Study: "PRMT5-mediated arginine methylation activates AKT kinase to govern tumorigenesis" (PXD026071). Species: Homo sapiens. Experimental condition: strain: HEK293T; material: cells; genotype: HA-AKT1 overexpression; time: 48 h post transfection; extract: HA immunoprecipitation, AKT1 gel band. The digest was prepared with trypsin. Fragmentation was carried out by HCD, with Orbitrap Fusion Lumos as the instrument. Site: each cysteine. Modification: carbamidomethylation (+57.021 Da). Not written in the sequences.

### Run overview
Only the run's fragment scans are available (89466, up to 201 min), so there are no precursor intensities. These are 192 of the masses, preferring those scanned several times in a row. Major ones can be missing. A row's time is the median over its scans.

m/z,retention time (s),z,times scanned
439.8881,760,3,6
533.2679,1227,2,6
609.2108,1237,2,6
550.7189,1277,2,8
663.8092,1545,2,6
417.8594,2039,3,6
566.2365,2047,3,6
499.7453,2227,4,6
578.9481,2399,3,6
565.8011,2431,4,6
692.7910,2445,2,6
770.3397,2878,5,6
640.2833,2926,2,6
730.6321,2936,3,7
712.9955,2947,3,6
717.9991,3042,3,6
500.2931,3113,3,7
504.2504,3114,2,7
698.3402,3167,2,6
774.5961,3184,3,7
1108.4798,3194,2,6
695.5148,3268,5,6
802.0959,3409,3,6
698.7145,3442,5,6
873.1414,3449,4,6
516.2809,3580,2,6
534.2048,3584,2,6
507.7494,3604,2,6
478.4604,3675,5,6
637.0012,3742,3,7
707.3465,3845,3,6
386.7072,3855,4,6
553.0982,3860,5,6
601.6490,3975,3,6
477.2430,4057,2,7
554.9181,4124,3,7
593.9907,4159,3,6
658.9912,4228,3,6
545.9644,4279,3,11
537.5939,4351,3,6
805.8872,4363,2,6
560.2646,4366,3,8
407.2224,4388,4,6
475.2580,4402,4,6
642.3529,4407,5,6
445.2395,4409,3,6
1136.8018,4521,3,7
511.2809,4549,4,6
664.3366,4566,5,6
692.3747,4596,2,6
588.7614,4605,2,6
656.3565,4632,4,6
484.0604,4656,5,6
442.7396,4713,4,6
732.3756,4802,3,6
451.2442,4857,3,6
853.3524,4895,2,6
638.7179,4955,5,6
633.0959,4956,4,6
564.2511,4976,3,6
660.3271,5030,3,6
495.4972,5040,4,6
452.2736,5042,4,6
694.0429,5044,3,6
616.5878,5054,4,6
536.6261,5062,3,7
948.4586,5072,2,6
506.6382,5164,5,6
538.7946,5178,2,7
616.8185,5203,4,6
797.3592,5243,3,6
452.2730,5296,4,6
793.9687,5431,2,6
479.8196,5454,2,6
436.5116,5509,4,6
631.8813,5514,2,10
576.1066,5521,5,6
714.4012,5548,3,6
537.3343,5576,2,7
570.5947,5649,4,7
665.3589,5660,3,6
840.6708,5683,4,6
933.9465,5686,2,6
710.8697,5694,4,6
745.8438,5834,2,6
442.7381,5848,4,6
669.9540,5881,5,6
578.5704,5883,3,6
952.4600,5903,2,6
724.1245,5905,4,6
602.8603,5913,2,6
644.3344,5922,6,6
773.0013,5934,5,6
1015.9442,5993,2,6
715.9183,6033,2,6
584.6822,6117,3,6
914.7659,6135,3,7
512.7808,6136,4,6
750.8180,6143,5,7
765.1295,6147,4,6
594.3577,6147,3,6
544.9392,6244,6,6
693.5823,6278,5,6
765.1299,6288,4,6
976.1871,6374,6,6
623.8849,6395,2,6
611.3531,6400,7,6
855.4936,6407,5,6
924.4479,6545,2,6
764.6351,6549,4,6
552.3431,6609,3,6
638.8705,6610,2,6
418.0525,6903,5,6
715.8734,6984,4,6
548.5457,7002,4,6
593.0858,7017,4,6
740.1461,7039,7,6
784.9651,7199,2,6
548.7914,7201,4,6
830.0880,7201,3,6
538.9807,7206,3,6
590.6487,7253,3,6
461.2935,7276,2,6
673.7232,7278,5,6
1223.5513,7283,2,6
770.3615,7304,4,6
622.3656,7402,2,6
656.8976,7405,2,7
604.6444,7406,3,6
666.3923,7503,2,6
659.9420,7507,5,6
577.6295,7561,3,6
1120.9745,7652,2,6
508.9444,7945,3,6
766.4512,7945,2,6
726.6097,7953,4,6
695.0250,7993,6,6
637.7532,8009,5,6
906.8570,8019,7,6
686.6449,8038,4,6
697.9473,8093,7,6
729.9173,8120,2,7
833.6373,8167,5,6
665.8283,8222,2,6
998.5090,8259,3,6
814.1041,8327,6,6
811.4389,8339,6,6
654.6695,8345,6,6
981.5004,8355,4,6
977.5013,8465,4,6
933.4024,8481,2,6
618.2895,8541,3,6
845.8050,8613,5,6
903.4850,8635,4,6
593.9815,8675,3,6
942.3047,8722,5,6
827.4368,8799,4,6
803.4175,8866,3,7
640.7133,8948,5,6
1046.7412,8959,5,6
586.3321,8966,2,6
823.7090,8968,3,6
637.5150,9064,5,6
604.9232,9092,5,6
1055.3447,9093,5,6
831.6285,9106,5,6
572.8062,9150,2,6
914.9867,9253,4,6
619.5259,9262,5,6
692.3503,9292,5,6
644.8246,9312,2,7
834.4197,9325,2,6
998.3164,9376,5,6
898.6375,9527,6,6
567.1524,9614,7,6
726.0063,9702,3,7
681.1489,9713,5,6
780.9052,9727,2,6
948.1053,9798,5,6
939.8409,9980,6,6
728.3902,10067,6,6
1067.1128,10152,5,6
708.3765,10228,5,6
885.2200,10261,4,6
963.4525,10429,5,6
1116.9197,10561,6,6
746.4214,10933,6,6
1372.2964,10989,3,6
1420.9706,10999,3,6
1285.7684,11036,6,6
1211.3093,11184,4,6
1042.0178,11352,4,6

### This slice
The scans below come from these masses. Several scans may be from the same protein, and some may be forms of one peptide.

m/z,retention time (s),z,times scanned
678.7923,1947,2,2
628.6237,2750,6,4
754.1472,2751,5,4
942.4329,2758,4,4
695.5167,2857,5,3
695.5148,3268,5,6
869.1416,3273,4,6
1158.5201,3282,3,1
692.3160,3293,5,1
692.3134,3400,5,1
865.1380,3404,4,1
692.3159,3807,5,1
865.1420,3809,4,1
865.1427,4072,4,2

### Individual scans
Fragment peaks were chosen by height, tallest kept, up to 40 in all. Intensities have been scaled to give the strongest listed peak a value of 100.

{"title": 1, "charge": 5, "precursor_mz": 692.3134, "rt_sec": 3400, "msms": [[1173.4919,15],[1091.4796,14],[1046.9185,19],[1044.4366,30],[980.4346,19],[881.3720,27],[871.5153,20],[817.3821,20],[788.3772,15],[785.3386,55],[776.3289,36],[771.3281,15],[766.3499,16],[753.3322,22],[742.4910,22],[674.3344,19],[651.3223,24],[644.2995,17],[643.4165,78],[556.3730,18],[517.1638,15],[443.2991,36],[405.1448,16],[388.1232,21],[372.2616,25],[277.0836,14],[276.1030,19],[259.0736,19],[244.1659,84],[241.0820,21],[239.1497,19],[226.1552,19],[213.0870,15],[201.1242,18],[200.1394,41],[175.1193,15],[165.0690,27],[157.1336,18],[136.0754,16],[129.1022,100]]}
What each peak is:
- y2, 244.1659
- y3, 372.2616
- y4, 443.2991
- y5, 556.3730
- y6, 643.4165
- y7, 742.4910
- y8, 871.5153
- b5, 644.2995
- b13++, 785.3386
- b21+++, 776.3289
- y1-H2O, 129.1022
- y2-H2O, 226.1552
- b2-H2O, 239.1497
Candidate sequences: {"KQEEEEM[Oxidation]DFRSGSPSDNSGAEEMEVSLAKPK": "85%"}
Source protein: RAC-alpha serine/threonine-protein kinase (AKT1, P31749)

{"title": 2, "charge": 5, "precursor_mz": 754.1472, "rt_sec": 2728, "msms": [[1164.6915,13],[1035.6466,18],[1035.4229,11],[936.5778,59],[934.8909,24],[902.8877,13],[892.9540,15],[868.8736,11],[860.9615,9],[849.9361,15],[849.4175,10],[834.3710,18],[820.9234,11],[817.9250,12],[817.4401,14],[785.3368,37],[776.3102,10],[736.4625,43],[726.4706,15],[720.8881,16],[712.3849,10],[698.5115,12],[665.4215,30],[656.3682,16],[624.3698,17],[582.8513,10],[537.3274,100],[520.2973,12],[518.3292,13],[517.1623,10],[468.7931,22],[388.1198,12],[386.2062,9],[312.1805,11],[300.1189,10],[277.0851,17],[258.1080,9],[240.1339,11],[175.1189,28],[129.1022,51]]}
What each peak is:
- y1, 175.1189
- y2, 312.1805
- y4, 537.3274
- y5, 665.4215
- y6, 736.4625
- y8, 936.5778
- y8++, 468.7931
- y9, 1035.6466
- y9++, 518.3292
- y10, 1164.6915
- y10++, 582.8513
- y11++, 656.3682
- y12++, 720.8881
- y14++, 820.9234
- y16++, 892.9540
- b3, 386.2062
- b13++, 785.3368
- b16++, 934.8909
- b18++, 1035.4229
- b21+++, 776.3102
- y4-NH3, 520.2973
- y11-CH4SO++, 624.3698
- y12-NH3++, 712.3849
- y16-CH4SO++, 860.9615
- b2-NH3, 240.1339
- b15-NH3++, 868.8736
- int. QE, 258.1080
- int. EM[Oxidation], 277.0851
- int. PSD, 300.1189
Candidate sequences: {"KQEEEEM[Oxidation]DFRSGSPSDNSGAEEM[Oxidation]EVSLAKPKHR": "99%"}
Source protein: RAC-alpha serine/threonine-protein kinase (AKT1, P31749)

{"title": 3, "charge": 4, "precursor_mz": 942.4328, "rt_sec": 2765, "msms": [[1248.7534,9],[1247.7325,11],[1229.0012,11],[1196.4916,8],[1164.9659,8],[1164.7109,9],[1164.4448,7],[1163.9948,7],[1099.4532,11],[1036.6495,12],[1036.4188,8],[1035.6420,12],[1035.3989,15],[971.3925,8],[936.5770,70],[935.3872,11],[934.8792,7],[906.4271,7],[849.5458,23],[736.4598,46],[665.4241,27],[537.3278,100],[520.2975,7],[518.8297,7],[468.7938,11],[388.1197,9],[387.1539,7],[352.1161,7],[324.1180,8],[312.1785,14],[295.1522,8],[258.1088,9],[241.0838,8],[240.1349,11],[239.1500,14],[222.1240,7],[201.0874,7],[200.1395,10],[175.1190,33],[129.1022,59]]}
The same neutral mass as scan 2, in a different charge state. The peaks in common include that scan's y1, y2, y4, y5, y6, y8, y8++ and y9.
What each peak is:
- y1, 175.1190
- y2, 312.1785
- y4, 537.3278
- y5, 665.4241
- y6, 736.4598
- y7, 849.5458
- y8, 936.5770
- y8++, 468.7938
- y9, 1035.6420
- b8, 1035.3989
- b16++, 934.8792
- b20++, 1099.4532
- y2-NH3, 295.1522
- y4-NH3, 520.2975
- y11-CH4SO, 1247.7325
- b2-H2O, 239.1500
- b2-NH3, 240.1349
- b8-CH4SO, 971.3925
- b9-H2O, 1164.4448
- int. AK, 200.1395
- int. AE, 201.0874
- int. QE, 258.1088
- int. QEE, 387.1539
- b16++ M+1, 935.3872
- y9 M+1, 1036.6495
Candidate sequences: {"KQEEEEM[Oxidation]DFRSGSPSDNSGAEEM[Oxidation]EVSLAKPKHR": "90%"}
Source protein: RAC-alpha serine/threonine-protein kinase (AKT1, P31749)

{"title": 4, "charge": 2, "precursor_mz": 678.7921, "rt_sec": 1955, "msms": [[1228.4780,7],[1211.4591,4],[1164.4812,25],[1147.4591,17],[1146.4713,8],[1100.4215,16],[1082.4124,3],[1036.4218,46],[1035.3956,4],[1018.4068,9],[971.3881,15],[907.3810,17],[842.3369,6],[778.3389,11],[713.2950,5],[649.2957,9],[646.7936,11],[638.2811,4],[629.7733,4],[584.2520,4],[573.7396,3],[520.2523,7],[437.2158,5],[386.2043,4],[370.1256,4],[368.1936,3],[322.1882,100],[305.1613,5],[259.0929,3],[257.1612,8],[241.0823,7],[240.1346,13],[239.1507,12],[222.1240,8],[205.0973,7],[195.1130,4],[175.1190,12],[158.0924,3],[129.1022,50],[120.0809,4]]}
What each peak is:
- y1, 175.1190
- y2, 322.1882
- y3, 437.2158
- y4, 584.2520
- y5, 713.2950
- y6, 842.3369
- y7, 971.3881
- y8, 1100.4215
- y9, 1228.4780
- b2, 257.1612
- b3, 386.2043
- b8, 1035.3956
- y1-NH3, 158.0924
- y2-NH3, 305.1613
- y4-CH4SO, 520.2523
- y5-CH4SO, 649.2957
- y6-CH4SO, 778.3389
- y7-CH4SO, 907.3810
- y8-CH4SO, 1036.4218
- y8-H2O, 1082.4124
- y9-CH4SO, 1164.4812
- y9-NH3, 1211.4591
- b2-H2O, 239.1507
- b2-NH3, 240.1346
- b3-H2O, 368.1936
- precursor-CH4SO++, 646.7936
- int. EE-H2O, 241.0823
- int. EE, 259.0929
- immonium F, 120.0809
Candidate sequences: {"KQEEEEM[Oxidation]DFR": "99%"}
Source protein: RAC-alpha serine/threonine-protein kinase (AKT1, P31749)

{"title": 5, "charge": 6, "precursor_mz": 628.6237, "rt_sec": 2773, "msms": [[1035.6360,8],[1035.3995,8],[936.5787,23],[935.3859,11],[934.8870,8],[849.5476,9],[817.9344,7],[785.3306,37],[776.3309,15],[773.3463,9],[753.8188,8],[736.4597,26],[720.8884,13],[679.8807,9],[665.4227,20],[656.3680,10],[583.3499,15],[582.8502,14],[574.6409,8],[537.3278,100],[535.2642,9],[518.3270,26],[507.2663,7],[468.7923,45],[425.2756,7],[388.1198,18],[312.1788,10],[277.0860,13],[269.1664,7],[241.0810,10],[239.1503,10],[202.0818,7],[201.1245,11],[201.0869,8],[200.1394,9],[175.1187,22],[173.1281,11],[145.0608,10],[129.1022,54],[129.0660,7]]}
The same neutral mass as scan 2, in a different charge state. Recurring here: that scan's y5, y6, y8, y8++, y9++, y10++, y11++ and y12++.
What each peak is:
- y1, 175.1187
- y2, 312.1788
- y4, 537.3278
- y4++, 269.1664
- y5, 665.4227
- y6, 736.4597
- y7, 849.5476
- y7++, 425.2756
- y8, 936.5787
- y8++, 468.7923
- y9++, 518.3270
- y10++, 582.8502
- y11++, 656.3680
- y12++, 720.8884
- b8, 1035.3995
- b13++, 785.3306
- b16++, 934.8870
- b2-H2O, 239.1503
- int. GA, 129.0660
- int. SG, 145.0608
- int. SL-CO, 173.1281
- int. AK, 200.1394
- int. AE, 201.0869
- int. SL, 201.1245
- int. NS, 202.0818
- int. EM[Oxidation], 277.0860
- y10++ M+1, 583.3499
- b16++ M+1, 935.3859
Candidate sequences: {"KQEEEEM[Oxidation]DFRSGSPSDNSGAEEM[Oxidation]EVSLAKPKHR": "90%"}
Source protein: RAC-alpha serine/threonine-protein kinase (AKT1, P31749)

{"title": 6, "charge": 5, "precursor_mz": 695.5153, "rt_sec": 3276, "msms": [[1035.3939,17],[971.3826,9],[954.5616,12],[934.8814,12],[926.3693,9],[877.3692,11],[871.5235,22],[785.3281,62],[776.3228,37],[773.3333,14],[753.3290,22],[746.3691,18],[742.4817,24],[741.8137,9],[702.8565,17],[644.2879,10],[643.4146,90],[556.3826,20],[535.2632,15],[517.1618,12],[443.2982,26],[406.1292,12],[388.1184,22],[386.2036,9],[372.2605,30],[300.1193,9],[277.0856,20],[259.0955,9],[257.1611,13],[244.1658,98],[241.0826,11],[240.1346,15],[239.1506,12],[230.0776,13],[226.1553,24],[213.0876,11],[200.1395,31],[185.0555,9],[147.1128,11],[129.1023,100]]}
Against scan 1, the neutral mass is about 16.01 Da heavier. The peaks in common include that scan's b21+++, y2, y3, y4, y5, y6, y7 and y8.
What each peak is:
- y1, 147.1128
- y2, 244.1658
- y3, 372.2605
- y4, 443.2982
- y5, 556.3826
- y6, 643.4146
- y7, 742.4817
- y8, 871.5235
- y13++, 702.8565
- y14++, 746.3691
- b2, 257.1611
- b3, 386.2036
- b5, 644.2879
- b6, 773.3333
- b8, 1035.3939
- b12++, 741.8137
- b13++, 785.3281
- b15++, 877.3692
- b16++, 934.8814
- b21+++, 776.3228
- y1-H2O, 129.1023
- y2-H2O, 226.1553
- y9-CH4SO, 954.5616
- b2-H2O, 239.1506
- b2-NH3, 240.1346
- b16-NH3++, 926.3693
- int. AK, 200.1395
- int. DN, 230.0776
- int. EM[Oxidation], 277.0856
- int. PSD, 300.1193
- int. EEM[Oxidation]-H2O, 388.1184
- int. EEM[Oxidation], 406.1292
Candidate sequences: {"KQEEEEM[Oxidation]DFRSGSPSDNSGAEEM[Oxidation]EVSLAKPK": "99%"}
Source protein: RAC-alpha serine/threonine-protein kinase (AKT1, P31749)

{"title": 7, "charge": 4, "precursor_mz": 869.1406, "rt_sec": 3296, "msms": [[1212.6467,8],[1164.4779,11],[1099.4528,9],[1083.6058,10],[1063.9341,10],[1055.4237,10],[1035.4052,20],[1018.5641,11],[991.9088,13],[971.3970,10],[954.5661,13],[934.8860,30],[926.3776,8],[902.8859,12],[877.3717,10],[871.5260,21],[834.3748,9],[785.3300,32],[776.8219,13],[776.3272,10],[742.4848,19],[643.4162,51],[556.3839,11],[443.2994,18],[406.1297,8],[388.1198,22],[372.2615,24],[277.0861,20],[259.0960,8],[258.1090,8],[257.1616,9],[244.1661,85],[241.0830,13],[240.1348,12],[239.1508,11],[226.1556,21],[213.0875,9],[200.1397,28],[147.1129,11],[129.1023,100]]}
The same neutral mass as scan 6, in a different charge state and at about the same time. The peaks in common include that scan's y1, y2, y3, y4, y5, y6, y7 and y8.
What each peak is:
- y1, 147.1129
- y2, 244.1661
- y3, 372.2615
- y4, 443.2994
- y5, 556.3839
- y6, 643.4162
- y7, 742.4848
- y8, 871.5260
- y9, 1018.5641
- b2, 257.1616
- b8, 1035.4052
- b13++, 785.3300
- b15++, 877.3717
- b16++, 934.8860
- b17++, 991.9088
- b19++, 1063.9341
- b20++, 1099.4528
- y1-H2O, 129.1023
- y2-H2O, 226.1556
- y9-CH4SO, 954.5661
- y10-CH4SO, 1083.6058
- y11-CH4SO, 1212.6467
- b2-H2O, 239.1508
- b2-NH3, 240.1348
- b8-CH4SO, 971.3970
- b13-NH3++, 776.8219
- b16-NH3++, 926.3776
- b19-NH3++, 1055.4237
- int. AK, 200.1397
- int. QE, 258.1090
- int. EM[Oxidation], 277.0861
- int. EEM[Oxidation]-H2O, 388.1198
- int. EEM[Oxidation], 406.1297
Candidate sequences: {"KQEEEEM[Oxidation]DFRSGSPSDNSGAEEM[Oxidation]EVSLAKPK": "99%"}
Source protein: RAC-alpha serine/threonine-protein kinase (AKT1, P31749)

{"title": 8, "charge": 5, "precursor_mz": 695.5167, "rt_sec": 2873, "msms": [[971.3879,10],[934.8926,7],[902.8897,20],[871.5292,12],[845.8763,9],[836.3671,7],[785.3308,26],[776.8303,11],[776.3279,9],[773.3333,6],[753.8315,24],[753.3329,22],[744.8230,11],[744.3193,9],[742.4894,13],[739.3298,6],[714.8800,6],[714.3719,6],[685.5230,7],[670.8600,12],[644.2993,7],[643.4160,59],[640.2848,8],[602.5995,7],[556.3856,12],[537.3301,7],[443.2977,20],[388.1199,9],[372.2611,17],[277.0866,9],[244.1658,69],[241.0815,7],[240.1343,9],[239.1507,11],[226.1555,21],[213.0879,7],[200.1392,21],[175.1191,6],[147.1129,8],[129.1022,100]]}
Same precursor as scan 6, but 7 min earlier. The peaks in common include scan 6's y1, y2, y3, y4, y5, y6, y7 and y8.
What each peak is:
- y1, 147.1129
- y2, 244.1658
- y3, 372.2611
- y4, 443.2977
- y5, 556.3856
- y6, 643.4160
- y7, 742.4894
- y8, 871.5292
- b5, 644.2993
- b6, 773.3333
- b13++, 785.3308
- b16++, 934.8926
- b21+++, 776.3279
- y1-H2O, 129.1022
- y2-H2O, 226.1555
- b2-H2O, 239.1507
- b2-NH3, 240.1343
- int. AK, 200.1392
- int. EM[Oxidation], 277.0866
Candidate sequences: {"KQEEEEM[Oxidation]DFRSGSPSDNSGAEEM[Oxidation]EVSLAKPK": "90%"}
Source protein: RAC-alpha serine/threonine-protein kinase (AKT1, P31749)

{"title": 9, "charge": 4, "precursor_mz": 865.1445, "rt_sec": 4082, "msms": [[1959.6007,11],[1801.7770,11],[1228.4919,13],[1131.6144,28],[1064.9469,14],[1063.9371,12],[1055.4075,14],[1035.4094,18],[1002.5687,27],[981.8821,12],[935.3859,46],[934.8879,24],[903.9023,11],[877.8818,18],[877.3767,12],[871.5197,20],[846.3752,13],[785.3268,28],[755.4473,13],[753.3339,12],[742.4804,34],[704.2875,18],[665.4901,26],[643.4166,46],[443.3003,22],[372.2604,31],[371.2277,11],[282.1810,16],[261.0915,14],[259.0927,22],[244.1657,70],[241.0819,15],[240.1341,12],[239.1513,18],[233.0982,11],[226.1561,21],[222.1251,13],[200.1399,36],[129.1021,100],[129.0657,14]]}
Same neutral mass as scan 1, in a different charge state, but 11 min later. The peaks in common include scan 1's b13++, y2, y3, y4, y6, y7 and y8.
What each peak is:
- y2, 244.1657
- y3, 372.2604
- y4, 443.3003
- y6, 643.4166
- y7, 742.4804
- y8, 871.5197
- y9, 1002.5687
- y10, 1131.6144
- b8, 1035.4094
- b13++, 785.3268
- b15++, 877.3767
- b16++, 934.8879
- b19++, 1063.9371
- b22++, 1228.4919
- y1-H2O, 129.1021
- y2-H2O, 226.1561
- b2-H2O, 239.1513
- b2-NH3, 240.1341
- b11-H2O++, 704.2875
- b19-NH3++, 1055.4075
- int. GA, 129.0657
- int. AK, 200.1399
- int. EM-CO, 233.0982
- int. EE-H2O, 241.0819
- int. EE, 259.0927
- int. EM, 261.0915
- int. VSLA, 371.2277
- b15++ M+1, 877.8818
- b16++ M+1, 935.3859
Candidate sequences: {"KQEEEEM[Oxidation]DFRSGSPSDNSGAEEMEVSLAKPK": "90%"}
Source protein: RAC-alpha serine/threonine-protein kinase (AKT1, P31749)

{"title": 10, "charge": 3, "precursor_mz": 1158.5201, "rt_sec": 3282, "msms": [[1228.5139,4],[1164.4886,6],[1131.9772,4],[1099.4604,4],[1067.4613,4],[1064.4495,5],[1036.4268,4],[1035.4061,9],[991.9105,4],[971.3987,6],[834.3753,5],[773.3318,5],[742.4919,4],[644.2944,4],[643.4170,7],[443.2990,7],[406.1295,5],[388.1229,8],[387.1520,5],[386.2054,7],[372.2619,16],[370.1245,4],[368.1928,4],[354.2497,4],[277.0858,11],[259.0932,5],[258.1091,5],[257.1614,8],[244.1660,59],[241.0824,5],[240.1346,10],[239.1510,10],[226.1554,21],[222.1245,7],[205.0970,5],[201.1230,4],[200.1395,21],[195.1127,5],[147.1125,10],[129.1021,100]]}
The same neutral mass as scan 6, in a different charge state and at about the same time. The peaks in common include scan 6's b6, b8, y1, y2, y3, y4, y6 and y7.
What each peak is:
- y1, 147.1125
- y2, 244.1660
- y3, 372.2619
- y4, 443.2990
- y6, 643.4170
- y7, 742.4919
- b2, 257.1614
- b3, 386.2054
- b5, 644.2944
- b6, 773.3318
- b8, 1035.4061
- b17++, 991.9105
- b20++, 1099.4604
- b22++, 1228.5139
- y1-H2O, 129.1021
- y2-H2O, 226.1554
- y3-H2O, 354.2497
- b2-H2O, 239.1510
- b2-NH3, 240.1346
- b3-H2O, 368.1928
- b8-CH4SO, 971.3987
- int. AK, 200.1395
- int. SL, 201.1230
- int. EE-H2O, 241.0824
- int. QE, 258.1091
- int. EE, 259.0932
- int. EM[Oxidation], 277.0858
- int. QEE, 387.1520
- int. EEM[Oxidation], 406.1295
Candidate sequences: {"KQEEEEM[Oxidation]DFRSGSPSDNSGAEEM[Oxidation]EVSLAKPK": "90%"}
Source protein: RAC-alpha serine/threonine-protein kinase (AKT1, P31749)

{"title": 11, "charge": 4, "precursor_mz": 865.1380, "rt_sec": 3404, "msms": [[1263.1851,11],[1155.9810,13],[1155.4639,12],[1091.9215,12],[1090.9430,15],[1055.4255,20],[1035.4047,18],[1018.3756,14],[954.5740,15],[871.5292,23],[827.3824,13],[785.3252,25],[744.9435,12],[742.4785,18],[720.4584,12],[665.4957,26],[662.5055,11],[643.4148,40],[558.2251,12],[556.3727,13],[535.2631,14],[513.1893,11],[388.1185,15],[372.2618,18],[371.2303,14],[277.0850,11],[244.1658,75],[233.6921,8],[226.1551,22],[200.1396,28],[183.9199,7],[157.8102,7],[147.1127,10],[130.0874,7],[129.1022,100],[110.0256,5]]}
The same neutral mass as scan 1, at another charge and at about the same time. The peaks in common include that scan's b13++, y2, y3, y5, y6, y7 and y8.
What each peak is:
- y1, 147.1127
- y2, 244.1658
- y3, 372.2618
- y5, 556.3727
- y6, 643.4148
- y7, 742.4785
- y8, 871.5292
- b8, 1035.4047
- b13++, 785.3252
- y1-H2O, 129.1022
- y1-NH3, 130.0874
- y2-H2O, 226.1551
- b8-NH3, 1018.3756
- b19-NH3++, 1055.4255
- b20-NH3++, 1090.9430
- b21-NH3++, 1155.4639
- int. AK, 200.1396
- int. EM[Oxidation], 277.0850
- int. VSLA, 371.2303
Candidate sequences: {"KQEEEEM[Oxidation]DFRSGSPSDNSGAEEMEVSLAKPK": "85%", "KQEEEEMDFRSGSPSDNSGAEEM[Oxidation]EVSLAKPK": "5%"}
Source protein: RAC-alpha serine/threonine-protein kinase (AKT1, P31749)

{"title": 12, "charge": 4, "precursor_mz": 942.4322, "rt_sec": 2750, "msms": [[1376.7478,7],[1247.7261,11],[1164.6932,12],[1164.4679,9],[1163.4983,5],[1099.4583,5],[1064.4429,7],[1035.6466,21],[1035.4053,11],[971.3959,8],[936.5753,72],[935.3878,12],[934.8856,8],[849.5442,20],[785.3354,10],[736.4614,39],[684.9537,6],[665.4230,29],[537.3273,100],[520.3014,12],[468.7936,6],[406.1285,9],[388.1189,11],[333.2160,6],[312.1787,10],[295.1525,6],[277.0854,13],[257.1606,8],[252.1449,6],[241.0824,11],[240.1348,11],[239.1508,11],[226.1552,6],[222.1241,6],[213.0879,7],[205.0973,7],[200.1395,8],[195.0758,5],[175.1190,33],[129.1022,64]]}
Same neutral mass as scan 2, in a different charge state and at about the same time. The peaks in common include that scan's y2, y4, y5, y6, y8, y8++, y9 and y10.
What each peak is:
- y1, 175.1190
- y2, 312.1787
- y4, 537.3273
- y5, 665.4230
- y5++, 333.2160
- y6, 736.4614
- y7, 849.5442
- y8, 936.5753
- y8++, 468.7936
- y9, 1035.6466
- y10, 1164.6932
- b2, 257.1606
- b8, 1035.4053
- b13++, 785.3354
- b16++, 934.8856
- b20++, 1099.4583
- y2-NH3, 295.1525
- y4-NH3, 520.3014
- y11-CH4SO, 1247.7261
- b2-H2O, 239.1508
- b2-NH3, 240.1348
- b8-CH4SO, 971.3959
- b9-H2O, 1164.4679
- int. AK, 200.1395
- int. KP, 226.1552
- int. EM[Oxidation], 277.0854
- int. EEM[Oxidation]-H2O, 388.1189
- int. EEM[Oxidation], 406.1285
- b16++ M+1, 935.3878
Candidate sequences: {"KQEEEEM[Oxidation]DFRSGSPSDNSGAEEM[Oxidation]EVSLAKPKHR": "90%"}
Source protein: RAC-alpha serine/threonine-protein kinase (AKT1, P31749)

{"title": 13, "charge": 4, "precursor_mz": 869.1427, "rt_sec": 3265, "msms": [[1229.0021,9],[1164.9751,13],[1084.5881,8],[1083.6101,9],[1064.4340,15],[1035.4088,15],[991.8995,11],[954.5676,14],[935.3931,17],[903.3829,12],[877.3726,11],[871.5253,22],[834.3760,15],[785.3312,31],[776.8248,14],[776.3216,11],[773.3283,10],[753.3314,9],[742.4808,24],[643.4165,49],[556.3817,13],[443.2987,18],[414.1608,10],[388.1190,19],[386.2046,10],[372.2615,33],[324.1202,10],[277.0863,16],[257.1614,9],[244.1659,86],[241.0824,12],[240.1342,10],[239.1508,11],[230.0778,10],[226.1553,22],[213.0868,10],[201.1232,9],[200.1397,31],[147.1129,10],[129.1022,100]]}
Same neutral mass as scan 6, at another charge and at about the same time. Shared peaks include that scan's y1, y2, y3, y4, y5, y6, y7 and y8.
What each peak is:
- y1, 147.1129
- y2, 244.1659
- y3, 372.2615
- y4, 443.2987
- y5, 556.3817
- y6, 643.4165
- y7, 742.4808
- y8, 871.5253
- b2, 257.1614
- b3, 386.2046
- b6, 773.3283
- b13++, 785.3312
- b15++, 877.3726
- b17++, 991.8995
- b21+++, 776.3216
- y1-H2O, 129.1022
- y2-H2O, 226.1553
- y9-CH4SO, 954.5676
- y10-CH4SO, 1083.6101
- b2-H2O, 239.1508
- b2-NH3, 240.1342
- b13-NH3++, 776.8248
- int. AK, 200.1397
- int. SL, 201.1232
- int. DN, 230.0778
- int. EM[Oxidation], 277.0863
- int. PSDN, 414.1608
Candidate sequences: {"KQEEEEM[Oxidation]DFRSGSPSDNSGAEEM[Oxidation]EVSLAKPK": "99%"}
Source protein: RAC-alpha serine/threonine-protein kinase (AKT1, P31749)

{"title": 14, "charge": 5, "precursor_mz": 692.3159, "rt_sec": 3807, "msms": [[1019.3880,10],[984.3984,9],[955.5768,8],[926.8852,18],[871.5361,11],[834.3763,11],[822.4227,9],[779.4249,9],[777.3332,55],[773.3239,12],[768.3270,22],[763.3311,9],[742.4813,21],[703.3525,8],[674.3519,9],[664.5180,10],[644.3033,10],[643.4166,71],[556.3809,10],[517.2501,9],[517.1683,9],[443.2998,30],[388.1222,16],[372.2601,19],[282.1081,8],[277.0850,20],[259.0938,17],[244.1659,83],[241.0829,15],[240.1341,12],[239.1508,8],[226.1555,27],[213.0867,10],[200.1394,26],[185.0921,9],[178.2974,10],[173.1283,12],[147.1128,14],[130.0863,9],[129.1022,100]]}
The same neutral mass as scan 9, at another charge, but 5 min earlier. A modification may sit on another residue here, which would move the fragments between the two sites. Shared peaks include that scan's y2, y3, y4, y6, y7 and y8.
What each peak is:
- y1, 147.1128
- y2, 244.1659
- y3, 372.2601
- y4, 443.2998
- y5, 556.3809
- y6, 643.4166
- y7, 742.4813
- y8, 871.5361
- y12++, 674.3519
- b6, 773.3239
- b8, 1019.3880
- b13++, 777.3332
- b16++, 926.8852
- y1-H2O, 129.1022
- y1-NH3, 130.0863
- y2-H2O, 226.1555
- b2-H2O, 239.1508
- b2-NH3, 240.1341
- b3-NH3++, 185.0921
- b13-H2O++, 768.3270
- int. AK, 200.1394
- int. EE-H2O, 241.0829
- int. EE, 259.0938
- int. EM[Oxidation], 277.0850
Candidate sequences: {"KQEEEEMDFRSGSPSDNSGAEEM[Oxidation]EVSLAKPK": "90%"}
Source protein: RAC-alpha serine/threonine-protein kinase (AKT1, P31749)

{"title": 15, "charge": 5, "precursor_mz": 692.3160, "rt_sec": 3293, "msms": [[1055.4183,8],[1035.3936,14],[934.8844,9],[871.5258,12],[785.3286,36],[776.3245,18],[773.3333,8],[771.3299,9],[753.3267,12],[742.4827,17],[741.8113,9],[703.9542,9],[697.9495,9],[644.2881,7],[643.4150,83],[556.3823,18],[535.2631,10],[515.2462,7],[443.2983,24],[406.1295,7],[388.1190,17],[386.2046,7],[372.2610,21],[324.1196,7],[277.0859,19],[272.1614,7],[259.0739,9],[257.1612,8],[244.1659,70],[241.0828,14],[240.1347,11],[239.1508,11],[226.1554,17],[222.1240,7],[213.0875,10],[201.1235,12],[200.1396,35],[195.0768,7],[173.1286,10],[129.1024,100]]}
Same precursor as scan 14, but 9 min earlier. A modification may sit on another residue here, which would move the fragments between the two sites. The peaks in common include that scan's b6, y2, y3, y4, y5, y6, y7 and y8.
What each peak is:
- y2, 244.1659
- y3, 372.2610
- y4, 443.2983
- y5, 556.3823
- y6, 643.4150
- y7, 742.4827
- y8, 871.5258
- b2, 257.1612
- b3, 386.2046
- b4, 515.2462
- b5, 644.2881
- b6, 773.3333
- b8, 1035.3936
- b12++, 741.8113
- b13++, 785.3286
- b16++, 934.8844
- b21+++, 776.3245
- y1-H2O, 129.1024
- y2-H2O, 226.1554
- b2-H2O, 239.1508
- b2-NH3, 240.1347
- b19-NH3++, 1055.4183
- int. SL-CO, 173.1286
- int. AK, 200.1396
- int. SL, 201.1235
- int. EM[Oxidation]-H2O, 259.0739
- int. SLA, 272.1614
- int. EM[Oxidation], 277.0859
- int. EEM[Oxidation]-H2O, 388.1190
- int. EEM[Oxidation], 406.1295
Candidate sequences: {"KQEEEEM[Oxidation]DFRSGSPSDNSGAEEMEVSLAKPK": "99%"}
Source protein: RAC-alpha serine/threonine-protein kinase (AKT1, P31749)

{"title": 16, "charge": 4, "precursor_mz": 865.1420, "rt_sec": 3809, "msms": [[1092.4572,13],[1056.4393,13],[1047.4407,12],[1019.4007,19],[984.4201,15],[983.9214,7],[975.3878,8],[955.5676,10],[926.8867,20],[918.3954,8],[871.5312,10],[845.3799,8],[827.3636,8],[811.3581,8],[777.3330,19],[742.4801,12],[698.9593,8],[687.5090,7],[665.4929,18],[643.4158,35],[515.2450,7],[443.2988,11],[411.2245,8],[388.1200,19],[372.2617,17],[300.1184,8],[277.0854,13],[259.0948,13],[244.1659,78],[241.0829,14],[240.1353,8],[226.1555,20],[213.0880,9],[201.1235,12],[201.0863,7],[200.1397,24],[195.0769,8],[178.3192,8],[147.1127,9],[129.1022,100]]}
Same neutral mass as scan 14, at another charge and at about the same time. Recurring here: that scan's b16++, y1, y2, y3, y4, y6, y7 and y8.
What each peak is:
- y1, 147.1127
- y2, 244.1659
- y3, 372.2617
- y4, 443.2988
- y6, 643.4158
- y7, 742.4801
- y8, 871.5312
- b4, 515.2450
- b8, 1019.4007
- b13++, 777.3330
- b16++, 926.8867
- y1-H2O, 129.1022
- y2-H2O, 226.1555
- b2-NH3, 240.1353
- b17-NH3++, 975.3878
- int. AK, 200.1397
- int. AE, 201.0863
- int. SL, 201.1235
- int. EE-H2O, 241.0829
- int. EE, 259.0948
- int. EM[Oxidation], 277.0854
- int. PSD, 300.1184
Candidate sequences: {"KQEEEEMDFRSGSPSDNSGAEEM[Oxidation]EVSLAKPK": "90%"}
Source protein: RAC-alpha serine/threonine-protein kinase (AKT1, P31749)

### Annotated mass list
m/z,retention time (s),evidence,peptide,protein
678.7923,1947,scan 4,KQEEEEM[Oxidation]DFR,AKT1
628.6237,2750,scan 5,KQEEEEM[Oxidation]DFRSGSPSDNSGAEEM[Oxidation]EVSLAKPKHR,AKT1
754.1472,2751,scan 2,KQEEEEM[Oxidation]DFRSGSPSDNSGAEEM[Oxidation]EVSLAKPKHR,AKT1
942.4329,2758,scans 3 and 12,KQEEEEM[Oxidation]DFRSGSPSDNSGAEEM[Oxidation]EVSLAKPKHR,AKT1
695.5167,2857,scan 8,KQEEEEM[Oxidation]DFRSGSPSDNSGAEEM[Oxidation]EVSLAKPK,AKT1
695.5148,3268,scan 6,KQEEEEM[Oxidation]DFRSGSPSDNSGAEEM[Oxidation]EVSLAKPK,AKT1
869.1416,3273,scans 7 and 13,KQEEEEM[Oxidation]DFRSGSPSDNSGAEEM[Oxidation]EVSLAKPK,AKT1
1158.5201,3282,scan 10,KQEEEEM[Oxidation]DFRSGSPSDNSGAEEM[Oxidation]EVSLAKPK,AKT1
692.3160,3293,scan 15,KQEEEEM[Oxidation]DFRSGSPSDNSGAEEMEVSLAKPK,AKT1
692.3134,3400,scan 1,KQEEEEM[Oxidation]DFRSGSPSDNSGAEEMEVSLAKPK,AKT1
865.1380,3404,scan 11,KQEEEEM[Oxidation]DFRSGSPSDNSGAEEMEVSLAKPK (site uncertain),AKT1
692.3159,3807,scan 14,KQEEEEMDFRSGSPSDNSGAEEM[Oxidation]EVSLAKPK,AKT1
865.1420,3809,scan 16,KQEEEEMDFRSGSPSDNSGAEEM[Oxidation]EVSLAKPK,AKT1
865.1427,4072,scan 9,KQEEEEM[Oxidation]DFRSGSPSDNSGAEEMEVSLAKPK,AKT1

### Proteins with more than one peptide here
- Scans 1, 2, 3, 4, 5, 6, 7, 8, 9, 10, 11, 12, 13, 14, 15 and 16: 3 peptides of RAC-alpha serine/threonine-protein kinase (AKT1, P31749). These scans cover residues 112-144 of its 480 residues.